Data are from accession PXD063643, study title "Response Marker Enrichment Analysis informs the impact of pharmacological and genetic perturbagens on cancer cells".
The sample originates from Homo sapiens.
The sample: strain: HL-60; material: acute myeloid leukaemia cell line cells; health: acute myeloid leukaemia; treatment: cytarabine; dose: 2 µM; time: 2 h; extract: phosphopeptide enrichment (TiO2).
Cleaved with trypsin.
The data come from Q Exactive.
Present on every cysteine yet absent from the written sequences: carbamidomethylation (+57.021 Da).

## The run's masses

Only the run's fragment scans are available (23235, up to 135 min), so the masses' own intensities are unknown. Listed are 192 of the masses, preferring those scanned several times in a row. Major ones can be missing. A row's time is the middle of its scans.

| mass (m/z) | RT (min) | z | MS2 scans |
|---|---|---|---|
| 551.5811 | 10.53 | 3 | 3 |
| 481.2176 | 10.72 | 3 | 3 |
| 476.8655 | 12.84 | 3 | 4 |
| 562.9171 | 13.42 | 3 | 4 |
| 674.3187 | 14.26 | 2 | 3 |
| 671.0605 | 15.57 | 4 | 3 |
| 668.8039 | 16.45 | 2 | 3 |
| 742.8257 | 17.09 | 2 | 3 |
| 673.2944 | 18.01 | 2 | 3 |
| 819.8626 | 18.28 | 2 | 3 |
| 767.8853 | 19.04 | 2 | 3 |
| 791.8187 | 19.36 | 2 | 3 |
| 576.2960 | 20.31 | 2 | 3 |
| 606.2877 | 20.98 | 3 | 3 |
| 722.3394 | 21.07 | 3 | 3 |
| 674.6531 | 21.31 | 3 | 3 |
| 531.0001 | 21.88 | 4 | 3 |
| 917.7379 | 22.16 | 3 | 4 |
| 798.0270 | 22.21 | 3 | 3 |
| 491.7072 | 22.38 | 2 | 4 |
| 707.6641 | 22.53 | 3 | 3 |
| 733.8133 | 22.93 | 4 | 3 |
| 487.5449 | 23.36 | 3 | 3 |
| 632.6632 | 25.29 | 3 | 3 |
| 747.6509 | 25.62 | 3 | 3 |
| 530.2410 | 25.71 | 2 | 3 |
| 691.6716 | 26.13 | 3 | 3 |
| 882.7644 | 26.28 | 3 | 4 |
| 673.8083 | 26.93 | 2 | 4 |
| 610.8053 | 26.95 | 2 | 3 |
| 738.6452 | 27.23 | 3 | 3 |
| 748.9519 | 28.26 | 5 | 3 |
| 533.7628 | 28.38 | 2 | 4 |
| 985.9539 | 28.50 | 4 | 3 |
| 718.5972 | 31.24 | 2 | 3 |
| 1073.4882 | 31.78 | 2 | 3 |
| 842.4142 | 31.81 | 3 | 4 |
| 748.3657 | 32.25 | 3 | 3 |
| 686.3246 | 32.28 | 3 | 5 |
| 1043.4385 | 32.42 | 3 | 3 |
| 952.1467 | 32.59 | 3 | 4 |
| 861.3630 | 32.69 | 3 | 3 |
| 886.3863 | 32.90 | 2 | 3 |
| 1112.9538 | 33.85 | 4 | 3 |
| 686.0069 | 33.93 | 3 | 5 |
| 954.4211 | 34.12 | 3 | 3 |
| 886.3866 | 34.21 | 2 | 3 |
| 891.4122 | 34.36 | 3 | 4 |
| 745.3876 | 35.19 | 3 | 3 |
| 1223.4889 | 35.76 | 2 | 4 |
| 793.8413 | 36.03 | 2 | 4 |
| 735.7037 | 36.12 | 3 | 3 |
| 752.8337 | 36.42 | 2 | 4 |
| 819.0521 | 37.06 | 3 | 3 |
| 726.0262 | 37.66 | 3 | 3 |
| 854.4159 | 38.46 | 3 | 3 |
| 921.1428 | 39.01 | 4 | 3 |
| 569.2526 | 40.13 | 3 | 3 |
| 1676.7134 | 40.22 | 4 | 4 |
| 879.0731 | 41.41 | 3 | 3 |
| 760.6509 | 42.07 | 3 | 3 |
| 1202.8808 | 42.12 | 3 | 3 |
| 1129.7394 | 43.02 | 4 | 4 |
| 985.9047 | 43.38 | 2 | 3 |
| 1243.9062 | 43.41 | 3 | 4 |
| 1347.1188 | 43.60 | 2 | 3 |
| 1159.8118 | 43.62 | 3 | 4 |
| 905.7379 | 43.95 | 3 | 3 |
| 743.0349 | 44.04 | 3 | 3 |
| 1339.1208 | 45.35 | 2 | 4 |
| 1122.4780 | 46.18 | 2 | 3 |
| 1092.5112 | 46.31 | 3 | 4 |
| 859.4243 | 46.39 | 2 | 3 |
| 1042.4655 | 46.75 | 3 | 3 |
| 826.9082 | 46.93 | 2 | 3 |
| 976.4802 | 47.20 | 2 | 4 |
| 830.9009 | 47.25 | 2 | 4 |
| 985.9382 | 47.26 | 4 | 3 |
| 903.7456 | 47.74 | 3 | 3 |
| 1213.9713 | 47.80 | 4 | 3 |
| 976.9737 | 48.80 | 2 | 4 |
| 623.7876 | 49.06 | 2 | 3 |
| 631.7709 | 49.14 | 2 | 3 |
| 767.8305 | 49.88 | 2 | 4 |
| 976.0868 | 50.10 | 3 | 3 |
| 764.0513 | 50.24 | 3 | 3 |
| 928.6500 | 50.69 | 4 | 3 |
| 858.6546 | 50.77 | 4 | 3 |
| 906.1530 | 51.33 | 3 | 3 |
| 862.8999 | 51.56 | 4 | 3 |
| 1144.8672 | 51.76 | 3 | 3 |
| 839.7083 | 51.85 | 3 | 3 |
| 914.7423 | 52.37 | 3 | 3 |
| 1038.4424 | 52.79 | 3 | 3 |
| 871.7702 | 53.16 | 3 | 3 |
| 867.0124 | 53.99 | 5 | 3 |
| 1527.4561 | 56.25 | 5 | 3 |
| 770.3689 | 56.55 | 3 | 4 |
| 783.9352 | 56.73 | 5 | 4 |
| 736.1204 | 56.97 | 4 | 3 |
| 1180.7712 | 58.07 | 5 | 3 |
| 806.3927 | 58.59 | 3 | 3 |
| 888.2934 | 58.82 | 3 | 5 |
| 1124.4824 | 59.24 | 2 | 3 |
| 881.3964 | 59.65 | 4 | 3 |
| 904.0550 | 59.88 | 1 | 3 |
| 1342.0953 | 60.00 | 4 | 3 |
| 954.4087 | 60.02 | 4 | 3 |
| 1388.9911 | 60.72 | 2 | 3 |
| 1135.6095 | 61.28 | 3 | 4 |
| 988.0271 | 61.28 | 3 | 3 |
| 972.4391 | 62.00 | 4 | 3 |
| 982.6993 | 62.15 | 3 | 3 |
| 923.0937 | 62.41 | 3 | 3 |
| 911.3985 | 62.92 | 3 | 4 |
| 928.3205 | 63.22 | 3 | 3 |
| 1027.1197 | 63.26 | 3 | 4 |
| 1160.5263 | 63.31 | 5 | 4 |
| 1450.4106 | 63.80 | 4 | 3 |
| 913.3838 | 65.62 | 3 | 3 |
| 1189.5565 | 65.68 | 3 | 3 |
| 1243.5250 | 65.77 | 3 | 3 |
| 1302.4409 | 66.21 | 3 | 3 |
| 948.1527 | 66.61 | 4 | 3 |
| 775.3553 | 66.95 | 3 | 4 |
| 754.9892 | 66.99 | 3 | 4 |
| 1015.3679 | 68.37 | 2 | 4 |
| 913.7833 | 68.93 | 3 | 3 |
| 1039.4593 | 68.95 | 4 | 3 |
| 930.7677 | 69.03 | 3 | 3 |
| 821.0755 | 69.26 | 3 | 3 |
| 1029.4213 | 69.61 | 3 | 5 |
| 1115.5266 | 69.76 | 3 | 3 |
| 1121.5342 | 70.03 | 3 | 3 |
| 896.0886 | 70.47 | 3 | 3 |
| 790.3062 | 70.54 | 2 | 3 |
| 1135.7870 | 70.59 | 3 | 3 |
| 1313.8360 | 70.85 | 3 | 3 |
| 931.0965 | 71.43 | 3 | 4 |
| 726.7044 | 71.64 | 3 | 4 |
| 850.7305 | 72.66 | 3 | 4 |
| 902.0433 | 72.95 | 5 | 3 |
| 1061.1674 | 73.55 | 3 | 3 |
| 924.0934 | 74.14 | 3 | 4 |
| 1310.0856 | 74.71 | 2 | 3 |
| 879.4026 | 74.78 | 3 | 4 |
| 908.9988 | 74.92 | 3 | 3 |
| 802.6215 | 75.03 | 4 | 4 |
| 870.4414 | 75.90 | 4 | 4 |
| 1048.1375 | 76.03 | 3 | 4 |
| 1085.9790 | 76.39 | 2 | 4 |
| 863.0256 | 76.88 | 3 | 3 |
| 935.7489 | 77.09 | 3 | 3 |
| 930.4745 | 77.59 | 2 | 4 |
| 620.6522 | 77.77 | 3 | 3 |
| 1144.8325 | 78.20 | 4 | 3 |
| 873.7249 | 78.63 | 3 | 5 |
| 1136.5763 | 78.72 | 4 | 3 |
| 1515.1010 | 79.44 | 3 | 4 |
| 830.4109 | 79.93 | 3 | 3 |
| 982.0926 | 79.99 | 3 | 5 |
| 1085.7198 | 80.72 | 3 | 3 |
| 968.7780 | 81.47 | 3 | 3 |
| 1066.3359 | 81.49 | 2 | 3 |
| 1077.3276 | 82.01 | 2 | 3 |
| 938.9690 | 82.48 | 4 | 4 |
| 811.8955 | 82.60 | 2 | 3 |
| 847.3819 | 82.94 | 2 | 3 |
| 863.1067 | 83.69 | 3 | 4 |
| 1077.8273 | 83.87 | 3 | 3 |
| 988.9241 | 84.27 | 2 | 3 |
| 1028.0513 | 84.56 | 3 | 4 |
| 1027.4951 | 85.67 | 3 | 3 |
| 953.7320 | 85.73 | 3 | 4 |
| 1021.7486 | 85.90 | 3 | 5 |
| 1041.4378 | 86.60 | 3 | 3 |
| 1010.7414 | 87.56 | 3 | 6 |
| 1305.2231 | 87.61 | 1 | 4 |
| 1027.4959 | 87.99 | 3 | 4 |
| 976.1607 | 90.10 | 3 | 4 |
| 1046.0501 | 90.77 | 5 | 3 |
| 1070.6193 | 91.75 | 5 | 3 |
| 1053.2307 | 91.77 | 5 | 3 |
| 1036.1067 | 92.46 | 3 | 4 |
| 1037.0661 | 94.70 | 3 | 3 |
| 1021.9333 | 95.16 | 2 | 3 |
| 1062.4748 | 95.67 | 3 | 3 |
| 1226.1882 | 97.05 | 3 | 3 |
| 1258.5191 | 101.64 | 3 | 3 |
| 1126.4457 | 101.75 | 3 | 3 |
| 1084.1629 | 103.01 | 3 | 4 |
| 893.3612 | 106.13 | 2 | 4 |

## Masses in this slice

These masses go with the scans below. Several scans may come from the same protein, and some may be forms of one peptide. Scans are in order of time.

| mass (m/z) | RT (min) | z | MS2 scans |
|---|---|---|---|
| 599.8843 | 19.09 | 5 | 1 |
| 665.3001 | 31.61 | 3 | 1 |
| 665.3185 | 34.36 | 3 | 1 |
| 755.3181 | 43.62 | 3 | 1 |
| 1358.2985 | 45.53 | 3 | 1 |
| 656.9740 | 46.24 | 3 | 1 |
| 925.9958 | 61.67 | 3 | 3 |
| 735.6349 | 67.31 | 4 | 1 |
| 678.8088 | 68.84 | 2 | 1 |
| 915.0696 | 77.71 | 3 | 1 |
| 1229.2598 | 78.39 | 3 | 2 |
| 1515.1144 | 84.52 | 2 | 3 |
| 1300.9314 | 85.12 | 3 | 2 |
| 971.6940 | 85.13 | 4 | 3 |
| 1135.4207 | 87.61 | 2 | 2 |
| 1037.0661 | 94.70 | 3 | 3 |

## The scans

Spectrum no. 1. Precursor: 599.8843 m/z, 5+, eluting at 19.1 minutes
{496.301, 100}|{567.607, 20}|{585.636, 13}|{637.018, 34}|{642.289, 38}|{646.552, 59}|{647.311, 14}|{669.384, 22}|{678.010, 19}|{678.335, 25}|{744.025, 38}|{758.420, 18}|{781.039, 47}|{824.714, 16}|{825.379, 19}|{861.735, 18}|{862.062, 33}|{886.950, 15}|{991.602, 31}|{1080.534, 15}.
Leading candidate: ALIQDQS[Phospho]EEEEEEEKHPPKPAKPEK
Match confidence: 50%
Also possible: none close
Protein: ATP-binding cassette sub-family F member 1 (ABCF1, Q8NE71), if the peptide is right
Marked peaks:
y9++	496.301
y6	669.384
y15++	886.950
y9	991.602
y18++	1080.534

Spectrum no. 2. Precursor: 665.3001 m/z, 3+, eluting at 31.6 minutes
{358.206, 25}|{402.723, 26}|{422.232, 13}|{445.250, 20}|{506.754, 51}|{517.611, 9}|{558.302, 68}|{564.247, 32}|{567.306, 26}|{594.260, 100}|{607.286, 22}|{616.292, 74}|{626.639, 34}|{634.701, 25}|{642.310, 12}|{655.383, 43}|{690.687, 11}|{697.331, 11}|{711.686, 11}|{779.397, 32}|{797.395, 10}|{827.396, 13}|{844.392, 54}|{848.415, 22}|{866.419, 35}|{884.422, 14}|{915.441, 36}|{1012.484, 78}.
Leading candidate: ELSKEDLS[Phospho]PAFDHSPNK
Match confidence: 60%
Also possible: ELS[Phospho]KEDLSPAFDHSPNK [30%]
These differ only in where the modification sits.
Protein: Tyrosine-protein phosphatase non-receptor type 2 (PTPN2, P17706)
Marked peaks, assuming the first:
y3	358.206
y9++	506.754
y6	697.331
b7-H2O	797.395
y15-H3PO4++	827.396
y7	844.392
b8-H3PO4	884.422
y8	915.441
y9	1012.484

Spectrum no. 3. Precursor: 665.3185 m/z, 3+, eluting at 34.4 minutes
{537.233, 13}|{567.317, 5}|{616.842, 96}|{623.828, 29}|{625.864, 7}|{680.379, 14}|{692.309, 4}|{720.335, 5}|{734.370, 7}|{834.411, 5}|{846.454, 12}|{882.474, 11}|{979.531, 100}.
Leading candidate: [Gln->pyro-Glu]-QPAQELS[Phospho]PTPGGTAHQALK
Match confidence: 45%
Also possible: [Gln->pyro-Glu]-QPAQELSPT[Phospho]PGGTAHQALK [10%]
These differ only in where the modification sits.
Protein: Centrosomal protein of 131 kDa (CEP131, Q9UPN4), if the peptide is right
Marked peaks, assuming the first:
b5	537.233
y13-H3PO4++	623.828
y14-H3PO4++	680.379
y9	882.474
y10	979.531

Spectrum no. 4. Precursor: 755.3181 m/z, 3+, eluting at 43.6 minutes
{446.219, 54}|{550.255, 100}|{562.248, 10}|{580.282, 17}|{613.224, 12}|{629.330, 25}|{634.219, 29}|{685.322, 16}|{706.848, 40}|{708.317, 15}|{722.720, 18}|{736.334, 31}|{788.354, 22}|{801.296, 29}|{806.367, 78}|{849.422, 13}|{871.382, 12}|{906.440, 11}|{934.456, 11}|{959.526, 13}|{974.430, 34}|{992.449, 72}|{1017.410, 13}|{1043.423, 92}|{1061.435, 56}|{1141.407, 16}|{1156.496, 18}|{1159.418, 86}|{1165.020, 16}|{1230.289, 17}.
Leading candidate: QQPPEPEWIGDGESTS[Phospho]PSDK
Match confidence: 85%
Also possible: none close
Protein: ATP-binding cassette sub-family F member 1 (ABCF1, Q8NE71)
Marked peaks:
y4	446.219
internal-PPEPE	550.255
b5	580.282
y5	613.224
internal-PPEPEW	736.334
b7-H2O	788.354
y7	801.296
b7	806.367
b8-H2O	974.430
b8	992.449
y11-H3PO4	1061.435
y11-H2O	1141.407
y11	1159.418

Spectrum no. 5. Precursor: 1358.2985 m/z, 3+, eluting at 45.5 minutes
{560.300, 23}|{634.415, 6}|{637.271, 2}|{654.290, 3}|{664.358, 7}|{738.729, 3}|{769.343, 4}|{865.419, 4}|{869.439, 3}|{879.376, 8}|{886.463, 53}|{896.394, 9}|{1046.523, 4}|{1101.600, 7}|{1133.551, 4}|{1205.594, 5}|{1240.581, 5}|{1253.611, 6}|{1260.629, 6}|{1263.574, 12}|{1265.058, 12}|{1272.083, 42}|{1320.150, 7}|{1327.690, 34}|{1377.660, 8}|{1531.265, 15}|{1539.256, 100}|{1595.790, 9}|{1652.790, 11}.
Leading candidate: FYSQQNQPNLDTQSGPESLLNSQS[Phospho]PESKPQTPSQTK via the M+2 peak
Match confidence: 30%
Also possible: FYSQQNQPNLDTQSGPESLLNS[Phospho]QSPESKPQTPSQTK via the M+2 peak [10%]; FYSQQNQPNLDTQSGPES[Phospho]LLNSQSPESKPQTPSQTK via the M+2 peak [10%]; FYSQQNQPNLDTQS[Phospho]GPESLLNSQSPESKPQTPSQTK via the M+2 peak [5%]
These differ only in where the modification sits.
Protein: Zinc finger MYM-type protein 3 (ZMYM3, Q14202), if the peptide is right
Marked peaks, assuming the first:
y5	560.300
b5-NH3	637.271
b5	654.290
y12++	664.358
y8-NH3	869.439
b7-NH3	879.376
y8	886.463
b7	896.394
y10	1101.600
y20++	1133.551
y12	1327.690
y29-H3PO4++	1539.256

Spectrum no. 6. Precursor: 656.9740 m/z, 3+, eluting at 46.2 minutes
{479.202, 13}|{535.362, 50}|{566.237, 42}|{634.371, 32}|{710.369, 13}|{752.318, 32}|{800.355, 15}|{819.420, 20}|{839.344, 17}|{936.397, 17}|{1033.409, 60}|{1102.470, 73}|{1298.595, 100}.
Leading candidate: SFPIKPVPS[Phospho]PSWSGSCR
Match confidence: 90%
Also possible: none close
Protein: Sentrin-specific protease 1 (SENP1, Q9P0U3)
Marked peaks:
y4	479.202
internal-PIKPV	535.362
y5	566.237
y6	752.318
y7	839.344
y8	936.397
y10-H3PO4	1102.470
y12-H3PO4	1298.595

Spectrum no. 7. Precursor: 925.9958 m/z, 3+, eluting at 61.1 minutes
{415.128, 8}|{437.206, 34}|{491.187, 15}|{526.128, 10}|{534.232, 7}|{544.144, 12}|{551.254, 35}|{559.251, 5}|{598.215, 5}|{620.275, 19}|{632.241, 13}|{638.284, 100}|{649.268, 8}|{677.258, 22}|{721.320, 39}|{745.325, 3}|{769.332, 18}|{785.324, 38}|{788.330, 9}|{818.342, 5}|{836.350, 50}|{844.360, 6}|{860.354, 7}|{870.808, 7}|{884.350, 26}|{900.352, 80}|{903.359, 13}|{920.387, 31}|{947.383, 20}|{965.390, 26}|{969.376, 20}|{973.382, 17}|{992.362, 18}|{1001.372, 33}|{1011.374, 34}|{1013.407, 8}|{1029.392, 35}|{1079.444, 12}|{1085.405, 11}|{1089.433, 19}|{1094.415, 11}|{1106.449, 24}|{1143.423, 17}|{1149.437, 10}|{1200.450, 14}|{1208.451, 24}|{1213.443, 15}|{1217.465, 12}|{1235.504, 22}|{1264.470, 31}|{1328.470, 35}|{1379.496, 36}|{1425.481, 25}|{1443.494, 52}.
Leading candidate: DFNNWKDWEDDS[Phospho]DEDM[Oxidation]SNFDR
Match confidence: 99%
Also possible: none close
Protein: Prostaglandin E synthase 3 (PTGES3, Q15185)
Marked peaks:
y3	437.206
b4	491.187
y4-NH3	534.232
y4	551.254
internal-KDWE	559.251
y5-H2O	620.275
y5	638.284
a5	649.268
b5	677.258
y6-CH4SO	721.320
y6	785.324
b6-NH3	788.330
y7-CH4SO	836.350
y7	900.352
b7-NH3	903.359
b7	920.387
y8-CH4SO	965.390
y16-H3PO4++	1001.372
y8-H2O	1011.374
y8	1029.392
b8-NH3	1089.433
y17-H3PO4++	1094.415
b8	1106.449
y19-H3PO4++	1208.451
y10-H3PO4	1213.443
b9	1235.504
y11-H3PO4	1328.470
y12-H3PO4	1443.494

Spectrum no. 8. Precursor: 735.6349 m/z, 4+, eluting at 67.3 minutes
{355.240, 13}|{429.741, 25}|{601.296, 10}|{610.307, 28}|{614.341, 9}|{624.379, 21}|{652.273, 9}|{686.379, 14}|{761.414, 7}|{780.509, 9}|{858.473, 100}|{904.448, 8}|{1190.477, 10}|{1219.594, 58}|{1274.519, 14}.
Leading candidate: LALLGLAQPSEKPSSPS[Phospho]PDLPFTTPAPK
Match confidence: 30%
Also possible: LALLGLAQPSEKPSS[Phospho]PSPDLPFTTPAPK [20%]; LALLGLAQPSEKPS[Phospho]SPSPDLPFTTPAPK [5%]
These differ only in where the modification sits.
Protein: Cyanocobalamin reductase / alkylcobalamin dealkylase (MMACHC, Q9Y4U1), if the peptide is right
Marked peaks, assuming the first:
y8++	429.741
y6	614.341
y7	761.414
b8	780.509
y8	858.473

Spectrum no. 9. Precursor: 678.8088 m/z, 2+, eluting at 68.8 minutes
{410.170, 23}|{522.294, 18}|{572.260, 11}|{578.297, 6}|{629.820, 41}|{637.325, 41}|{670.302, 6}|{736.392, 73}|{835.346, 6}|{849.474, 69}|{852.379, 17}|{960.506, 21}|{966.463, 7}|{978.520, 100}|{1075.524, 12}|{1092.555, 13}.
Leading candidate: S[Phospho]PNELVDDLFK
Match confidence: 99%
Also possible: none close
Protein: NSFL1 cofactor p47 (NSFL1C, Q9UNZ2)
Marked peaks:
b4-H3PO4	410.170
y4	522.294
precursor-H3PO4++	629.820
y5	637.325
precursor-NH3++	670.302
y6	736.392
y7	849.474
b8-H3PO4	852.379
y8-H2O	960.506
y8	978.520
y9-NH3	1075.524
y9	1092.555

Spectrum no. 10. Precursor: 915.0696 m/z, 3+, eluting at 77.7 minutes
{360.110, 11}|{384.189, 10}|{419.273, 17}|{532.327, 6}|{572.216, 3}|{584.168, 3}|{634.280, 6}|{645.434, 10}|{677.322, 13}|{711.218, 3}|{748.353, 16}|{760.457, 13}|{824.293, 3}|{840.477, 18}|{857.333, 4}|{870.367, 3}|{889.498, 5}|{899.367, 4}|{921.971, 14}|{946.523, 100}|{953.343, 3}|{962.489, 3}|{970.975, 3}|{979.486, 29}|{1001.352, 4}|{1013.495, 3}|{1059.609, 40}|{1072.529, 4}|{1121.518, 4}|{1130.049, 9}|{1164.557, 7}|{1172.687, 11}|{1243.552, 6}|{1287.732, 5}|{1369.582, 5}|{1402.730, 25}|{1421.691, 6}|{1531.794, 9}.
Leading candidate: AADEDWDS[Phospho]ELEDDLLGEDLLSGKK
Match confidence: 99%
Also possible: none close
Protein: RNA-binding protein 33 (RBM33, Q96EV2)
Marked peaks:
y6	645.434
y7	760.457
y8	889.498
y17-H3PO4++	921.971
y9	946.523
y17++	970.975
y18-H3PO4++	979.486
b9-H3PO4	1001.352
y10	1059.609
y19-H3PO4++	1072.529
y19++	1121.518
y20-H3PO4++	1130.049
y11	1172.687
y21++	1243.552
y12	1287.732
y13	1402.730
y14	1531.794

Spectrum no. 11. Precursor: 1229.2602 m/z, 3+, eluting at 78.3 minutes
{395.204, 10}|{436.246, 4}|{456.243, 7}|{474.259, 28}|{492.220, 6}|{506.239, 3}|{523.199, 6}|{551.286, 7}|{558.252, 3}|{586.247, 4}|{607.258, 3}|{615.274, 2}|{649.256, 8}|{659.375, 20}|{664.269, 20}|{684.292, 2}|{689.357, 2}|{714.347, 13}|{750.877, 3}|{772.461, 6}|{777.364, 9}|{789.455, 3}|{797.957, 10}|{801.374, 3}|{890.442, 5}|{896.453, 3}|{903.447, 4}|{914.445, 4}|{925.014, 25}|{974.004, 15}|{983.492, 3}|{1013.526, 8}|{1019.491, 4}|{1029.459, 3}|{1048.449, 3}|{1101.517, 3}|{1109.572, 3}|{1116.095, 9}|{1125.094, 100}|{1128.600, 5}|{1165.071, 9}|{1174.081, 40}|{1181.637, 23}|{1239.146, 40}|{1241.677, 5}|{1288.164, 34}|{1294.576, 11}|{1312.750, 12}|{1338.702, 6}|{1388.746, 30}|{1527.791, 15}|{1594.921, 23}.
Leading candidate: VGS[Phospho]PLDYSLVDLPSTN[Deamidated]GQS[Phospho]PGKAIENLIGKPTEK
Match confidence: 90%
Also possible: none close
Protein: Remodeling and spacing factor 1 (RSF1, Q96T23)
Marked peaks:
y4-H2O	456.243
y4	474.259
b6-H3PO4	551.286
internal-PSTN[Deamidated]GQ	586.247
b6	649.256
y6	659.375
internal-PLDYSL	689.357
b7-H3PO4	714.347
y7	772.461
y15-NH3++	789.455
y15++	797.957
b8-H3PO4	801.374
y18-H3PO4++	925.014
y18++	974.004
b10-H3PO4	1013.526
y22-H3PO4++	1125.094
y22-H2O++	1165.071
y22++	1174.081
y23-H3PO4++	1181.637
y24-H3PO4++	1239.146
y12	1312.750
b13-H3PO4	1338.702
y27-H3PO4++	1388.746
y29-H3PO4++	1527.791
y15	1594.921

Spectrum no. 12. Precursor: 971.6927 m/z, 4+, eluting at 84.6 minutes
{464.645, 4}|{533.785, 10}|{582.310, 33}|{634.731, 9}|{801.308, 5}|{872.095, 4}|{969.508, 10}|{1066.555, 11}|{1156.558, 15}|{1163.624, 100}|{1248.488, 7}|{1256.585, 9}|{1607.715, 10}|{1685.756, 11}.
Leading candidate: SVNEDDNPPS[Phospho]PIGGDMMDSLISQLQPPPQQQPFPK
Match confidence: 35%
Also possible: SVNEDDNPPSPIGGDMMDSLIS[Phospho]QLQPPPQQQPFPK [10%]; SVNEDDNPPSPIGGDMMDS[Phospho]LISQLQPPPQQQPFPK [10%]; S[Phospho]VNEDDNPPSPIGGDMMDSLISQLQPPPQQQPFPK [5%]
These differ only in where the modification sits.
Protein: Mediator of RNA polymerase II transcription subunit 14 (MED14, O60244), if the peptide is right
Marked peaks, assuming the first:
y9++	533.785
y10++	582.310
y8	969.508
y9	1066.555
y10	1163.624

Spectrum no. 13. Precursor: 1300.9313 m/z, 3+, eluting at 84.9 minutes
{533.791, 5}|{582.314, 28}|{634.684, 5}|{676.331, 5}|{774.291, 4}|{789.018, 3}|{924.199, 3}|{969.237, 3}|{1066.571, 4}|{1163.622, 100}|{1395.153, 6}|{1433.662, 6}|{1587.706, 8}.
Leading candidate: SVNEDDNPPS[Phospho]PIGGDMM[Oxidation]DSLISQLQPPPQQQPFPK via the M+1 peak
Match confidence: 20%
Also possible: SVNEDDNPPS[Phospho]PIGGDM[Oxidation]MDSLISQLQPPPQQQPFPK via the M+1 peak [20%]; SVNEDDNPPSPIGGDM[Oxidation]MDSLIS[Phospho]QLQPPPQQQPFPK via the M+1 peak [10%]; SVNEDDNPPSPIGGDM[Oxidation]MDS[Phospho]LISQLQPPPQQQPFPK via the M+1 peak [5%]
These differ only in where the modification sits.
Protein: Mediator of RNA polymerase II transcription subunit 14 (MED14, O60244), if the peptide is right
Marked peaks, assuming the first:
y9++	533.791
y10++	582.314
b7	774.291
y9	1066.571
y10	1163.622

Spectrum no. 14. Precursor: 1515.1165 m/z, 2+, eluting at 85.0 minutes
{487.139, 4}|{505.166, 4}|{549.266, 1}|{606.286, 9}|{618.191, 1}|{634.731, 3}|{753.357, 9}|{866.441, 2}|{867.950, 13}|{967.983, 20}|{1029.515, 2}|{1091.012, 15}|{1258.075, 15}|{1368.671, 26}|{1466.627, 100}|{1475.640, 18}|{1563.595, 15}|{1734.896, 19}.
Leading candidate: [Acetyl]-MEDSMDMDMS[Phospho]PLRPQNYLFGCELK
Match confidence: 90%
Also possible: none close
Protein: Nucleophosmin (NPM1, P06748)
Marked peaks:
b4	505.166
y4	549.266
y5	606.286
b5-H2O	618.191
y6	753.357
y7	866.441
y14++	867.950
y16-H3PO4++	967.983
y8	1029.515
y18-H3PO4++	1091.012
y11	1368.671
b13-H3PO4	1563.595
y14	1734.896

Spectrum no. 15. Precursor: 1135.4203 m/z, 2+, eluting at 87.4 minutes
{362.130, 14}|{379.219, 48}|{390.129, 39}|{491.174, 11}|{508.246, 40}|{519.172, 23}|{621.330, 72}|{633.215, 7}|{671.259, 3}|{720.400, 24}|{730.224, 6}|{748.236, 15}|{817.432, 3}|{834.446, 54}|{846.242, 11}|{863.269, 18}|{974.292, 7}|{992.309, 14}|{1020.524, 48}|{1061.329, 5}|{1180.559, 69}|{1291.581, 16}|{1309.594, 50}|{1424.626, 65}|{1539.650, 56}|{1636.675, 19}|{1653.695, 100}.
Leading candidate: no peptide assigned

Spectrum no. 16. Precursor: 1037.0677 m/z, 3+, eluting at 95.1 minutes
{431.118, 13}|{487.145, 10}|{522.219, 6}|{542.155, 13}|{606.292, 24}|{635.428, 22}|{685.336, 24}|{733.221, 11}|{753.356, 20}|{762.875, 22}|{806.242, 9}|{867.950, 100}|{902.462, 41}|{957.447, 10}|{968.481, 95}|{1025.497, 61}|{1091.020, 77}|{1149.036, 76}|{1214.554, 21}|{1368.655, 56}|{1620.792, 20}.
Compared with scan 14, this peptide measures about 79.96 Da heavier. Recurring here: that scan's y5, y6, y11 and y14++.
Leading candidate: [Acetyl]-MEDS[Phospho]MDMDMS[Phospho]PLRPQNYLFGCELK
Match confidence: 90%
Also possible: none close
Protein: Nucleophosmin (NPM1, P06748)
Marked peaks:
b4-H3PO4	487.145
y5	606.292
y6	753.356
y12++	762.875
y14++	867.950
y15-H3PO4++	902.462
y17-H3PO4++	1025.497
y18-H3PO4++	1091.020
y11	1368.655

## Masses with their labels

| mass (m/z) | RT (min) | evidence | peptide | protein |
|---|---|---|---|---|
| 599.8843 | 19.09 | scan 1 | ALIQDQS[Phospho]EEEEEEEKHPPKPAKPEK (only a guess) | ABCF1, if the peptide is right |
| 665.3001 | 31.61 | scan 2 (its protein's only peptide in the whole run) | ELSKEDLS[Phospho]PAFDHSPNK (site uncertain) | PTPN2 (rests on one peptide) |
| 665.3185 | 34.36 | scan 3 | [Gln->pyro-Glu]-QPAQELS[Phospho]PTPGGTAHQALK (only a guess) | CEP131, if the peptide is right |
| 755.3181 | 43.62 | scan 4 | QQPPEPEWIGDGESTS[Phospho]PSDK | ABCF1 |
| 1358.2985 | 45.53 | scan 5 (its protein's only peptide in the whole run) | FYSQQNQPNLDTQSGPESLLNSQS[Phospho]PESKPQTPSQTK via the M+2 peak (only a guess) | ZMYM3, if the peptide is right (rests on one peptide) |
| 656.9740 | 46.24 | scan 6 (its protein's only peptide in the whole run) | SFPIKPVPS[Phospho]PSWSGSCR | SENP1 (rests on one peptide) |
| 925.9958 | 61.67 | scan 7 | DFNNWKDWEDDS[Phospho]DEDM[Oxidation]SNFDR | PTGES3 |
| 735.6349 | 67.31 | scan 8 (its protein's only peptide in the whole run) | LALLGLAQPSEKPSSPS[Phospho]PDLPFTTPAPK (only a guess) | MMACHC, if the peptide is right (rests on one peptide) |
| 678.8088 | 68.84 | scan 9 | S[Phospho]PNELVDDLFK | NSFL1C |
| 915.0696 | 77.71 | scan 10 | AADEDWDS[Phospho]ELEDDLLGEDLLSGKK | RBM33 |
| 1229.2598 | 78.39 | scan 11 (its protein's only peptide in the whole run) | VGS[Phospho]PLDYSLVDLPSTN[Deamidated]GQS[Phospho]PGKAIENLIGKPTEK | RSF1 (rests on one peptide) |
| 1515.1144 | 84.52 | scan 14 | [Acetyl]-MEDSMDMDMS[Phospho]PLRPQNYLFGCELK | NPM1 |
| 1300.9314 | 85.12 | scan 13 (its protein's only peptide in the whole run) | SVNEDDNPPS[Phospho]PIGGDMM[Oxidation]DSLISQLQPPPQQQPFPK via the M+1 peak (only a guess) | MED14, if the peptide is right (rests on one peptide) |
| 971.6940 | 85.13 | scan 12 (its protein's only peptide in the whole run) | SVNEDDNPPS[Phospho]PIGGDMMDSLISQLQPPPQQQPFPK (only a guess) | MED14, if the peptide is right (rests on one peptide) |
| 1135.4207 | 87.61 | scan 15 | unknown | - |
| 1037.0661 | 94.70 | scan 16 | [Acetyl]-MEDS[Phospho]MDMDMS[Phospho]PLRPQNYLFGCELK | NPM1 |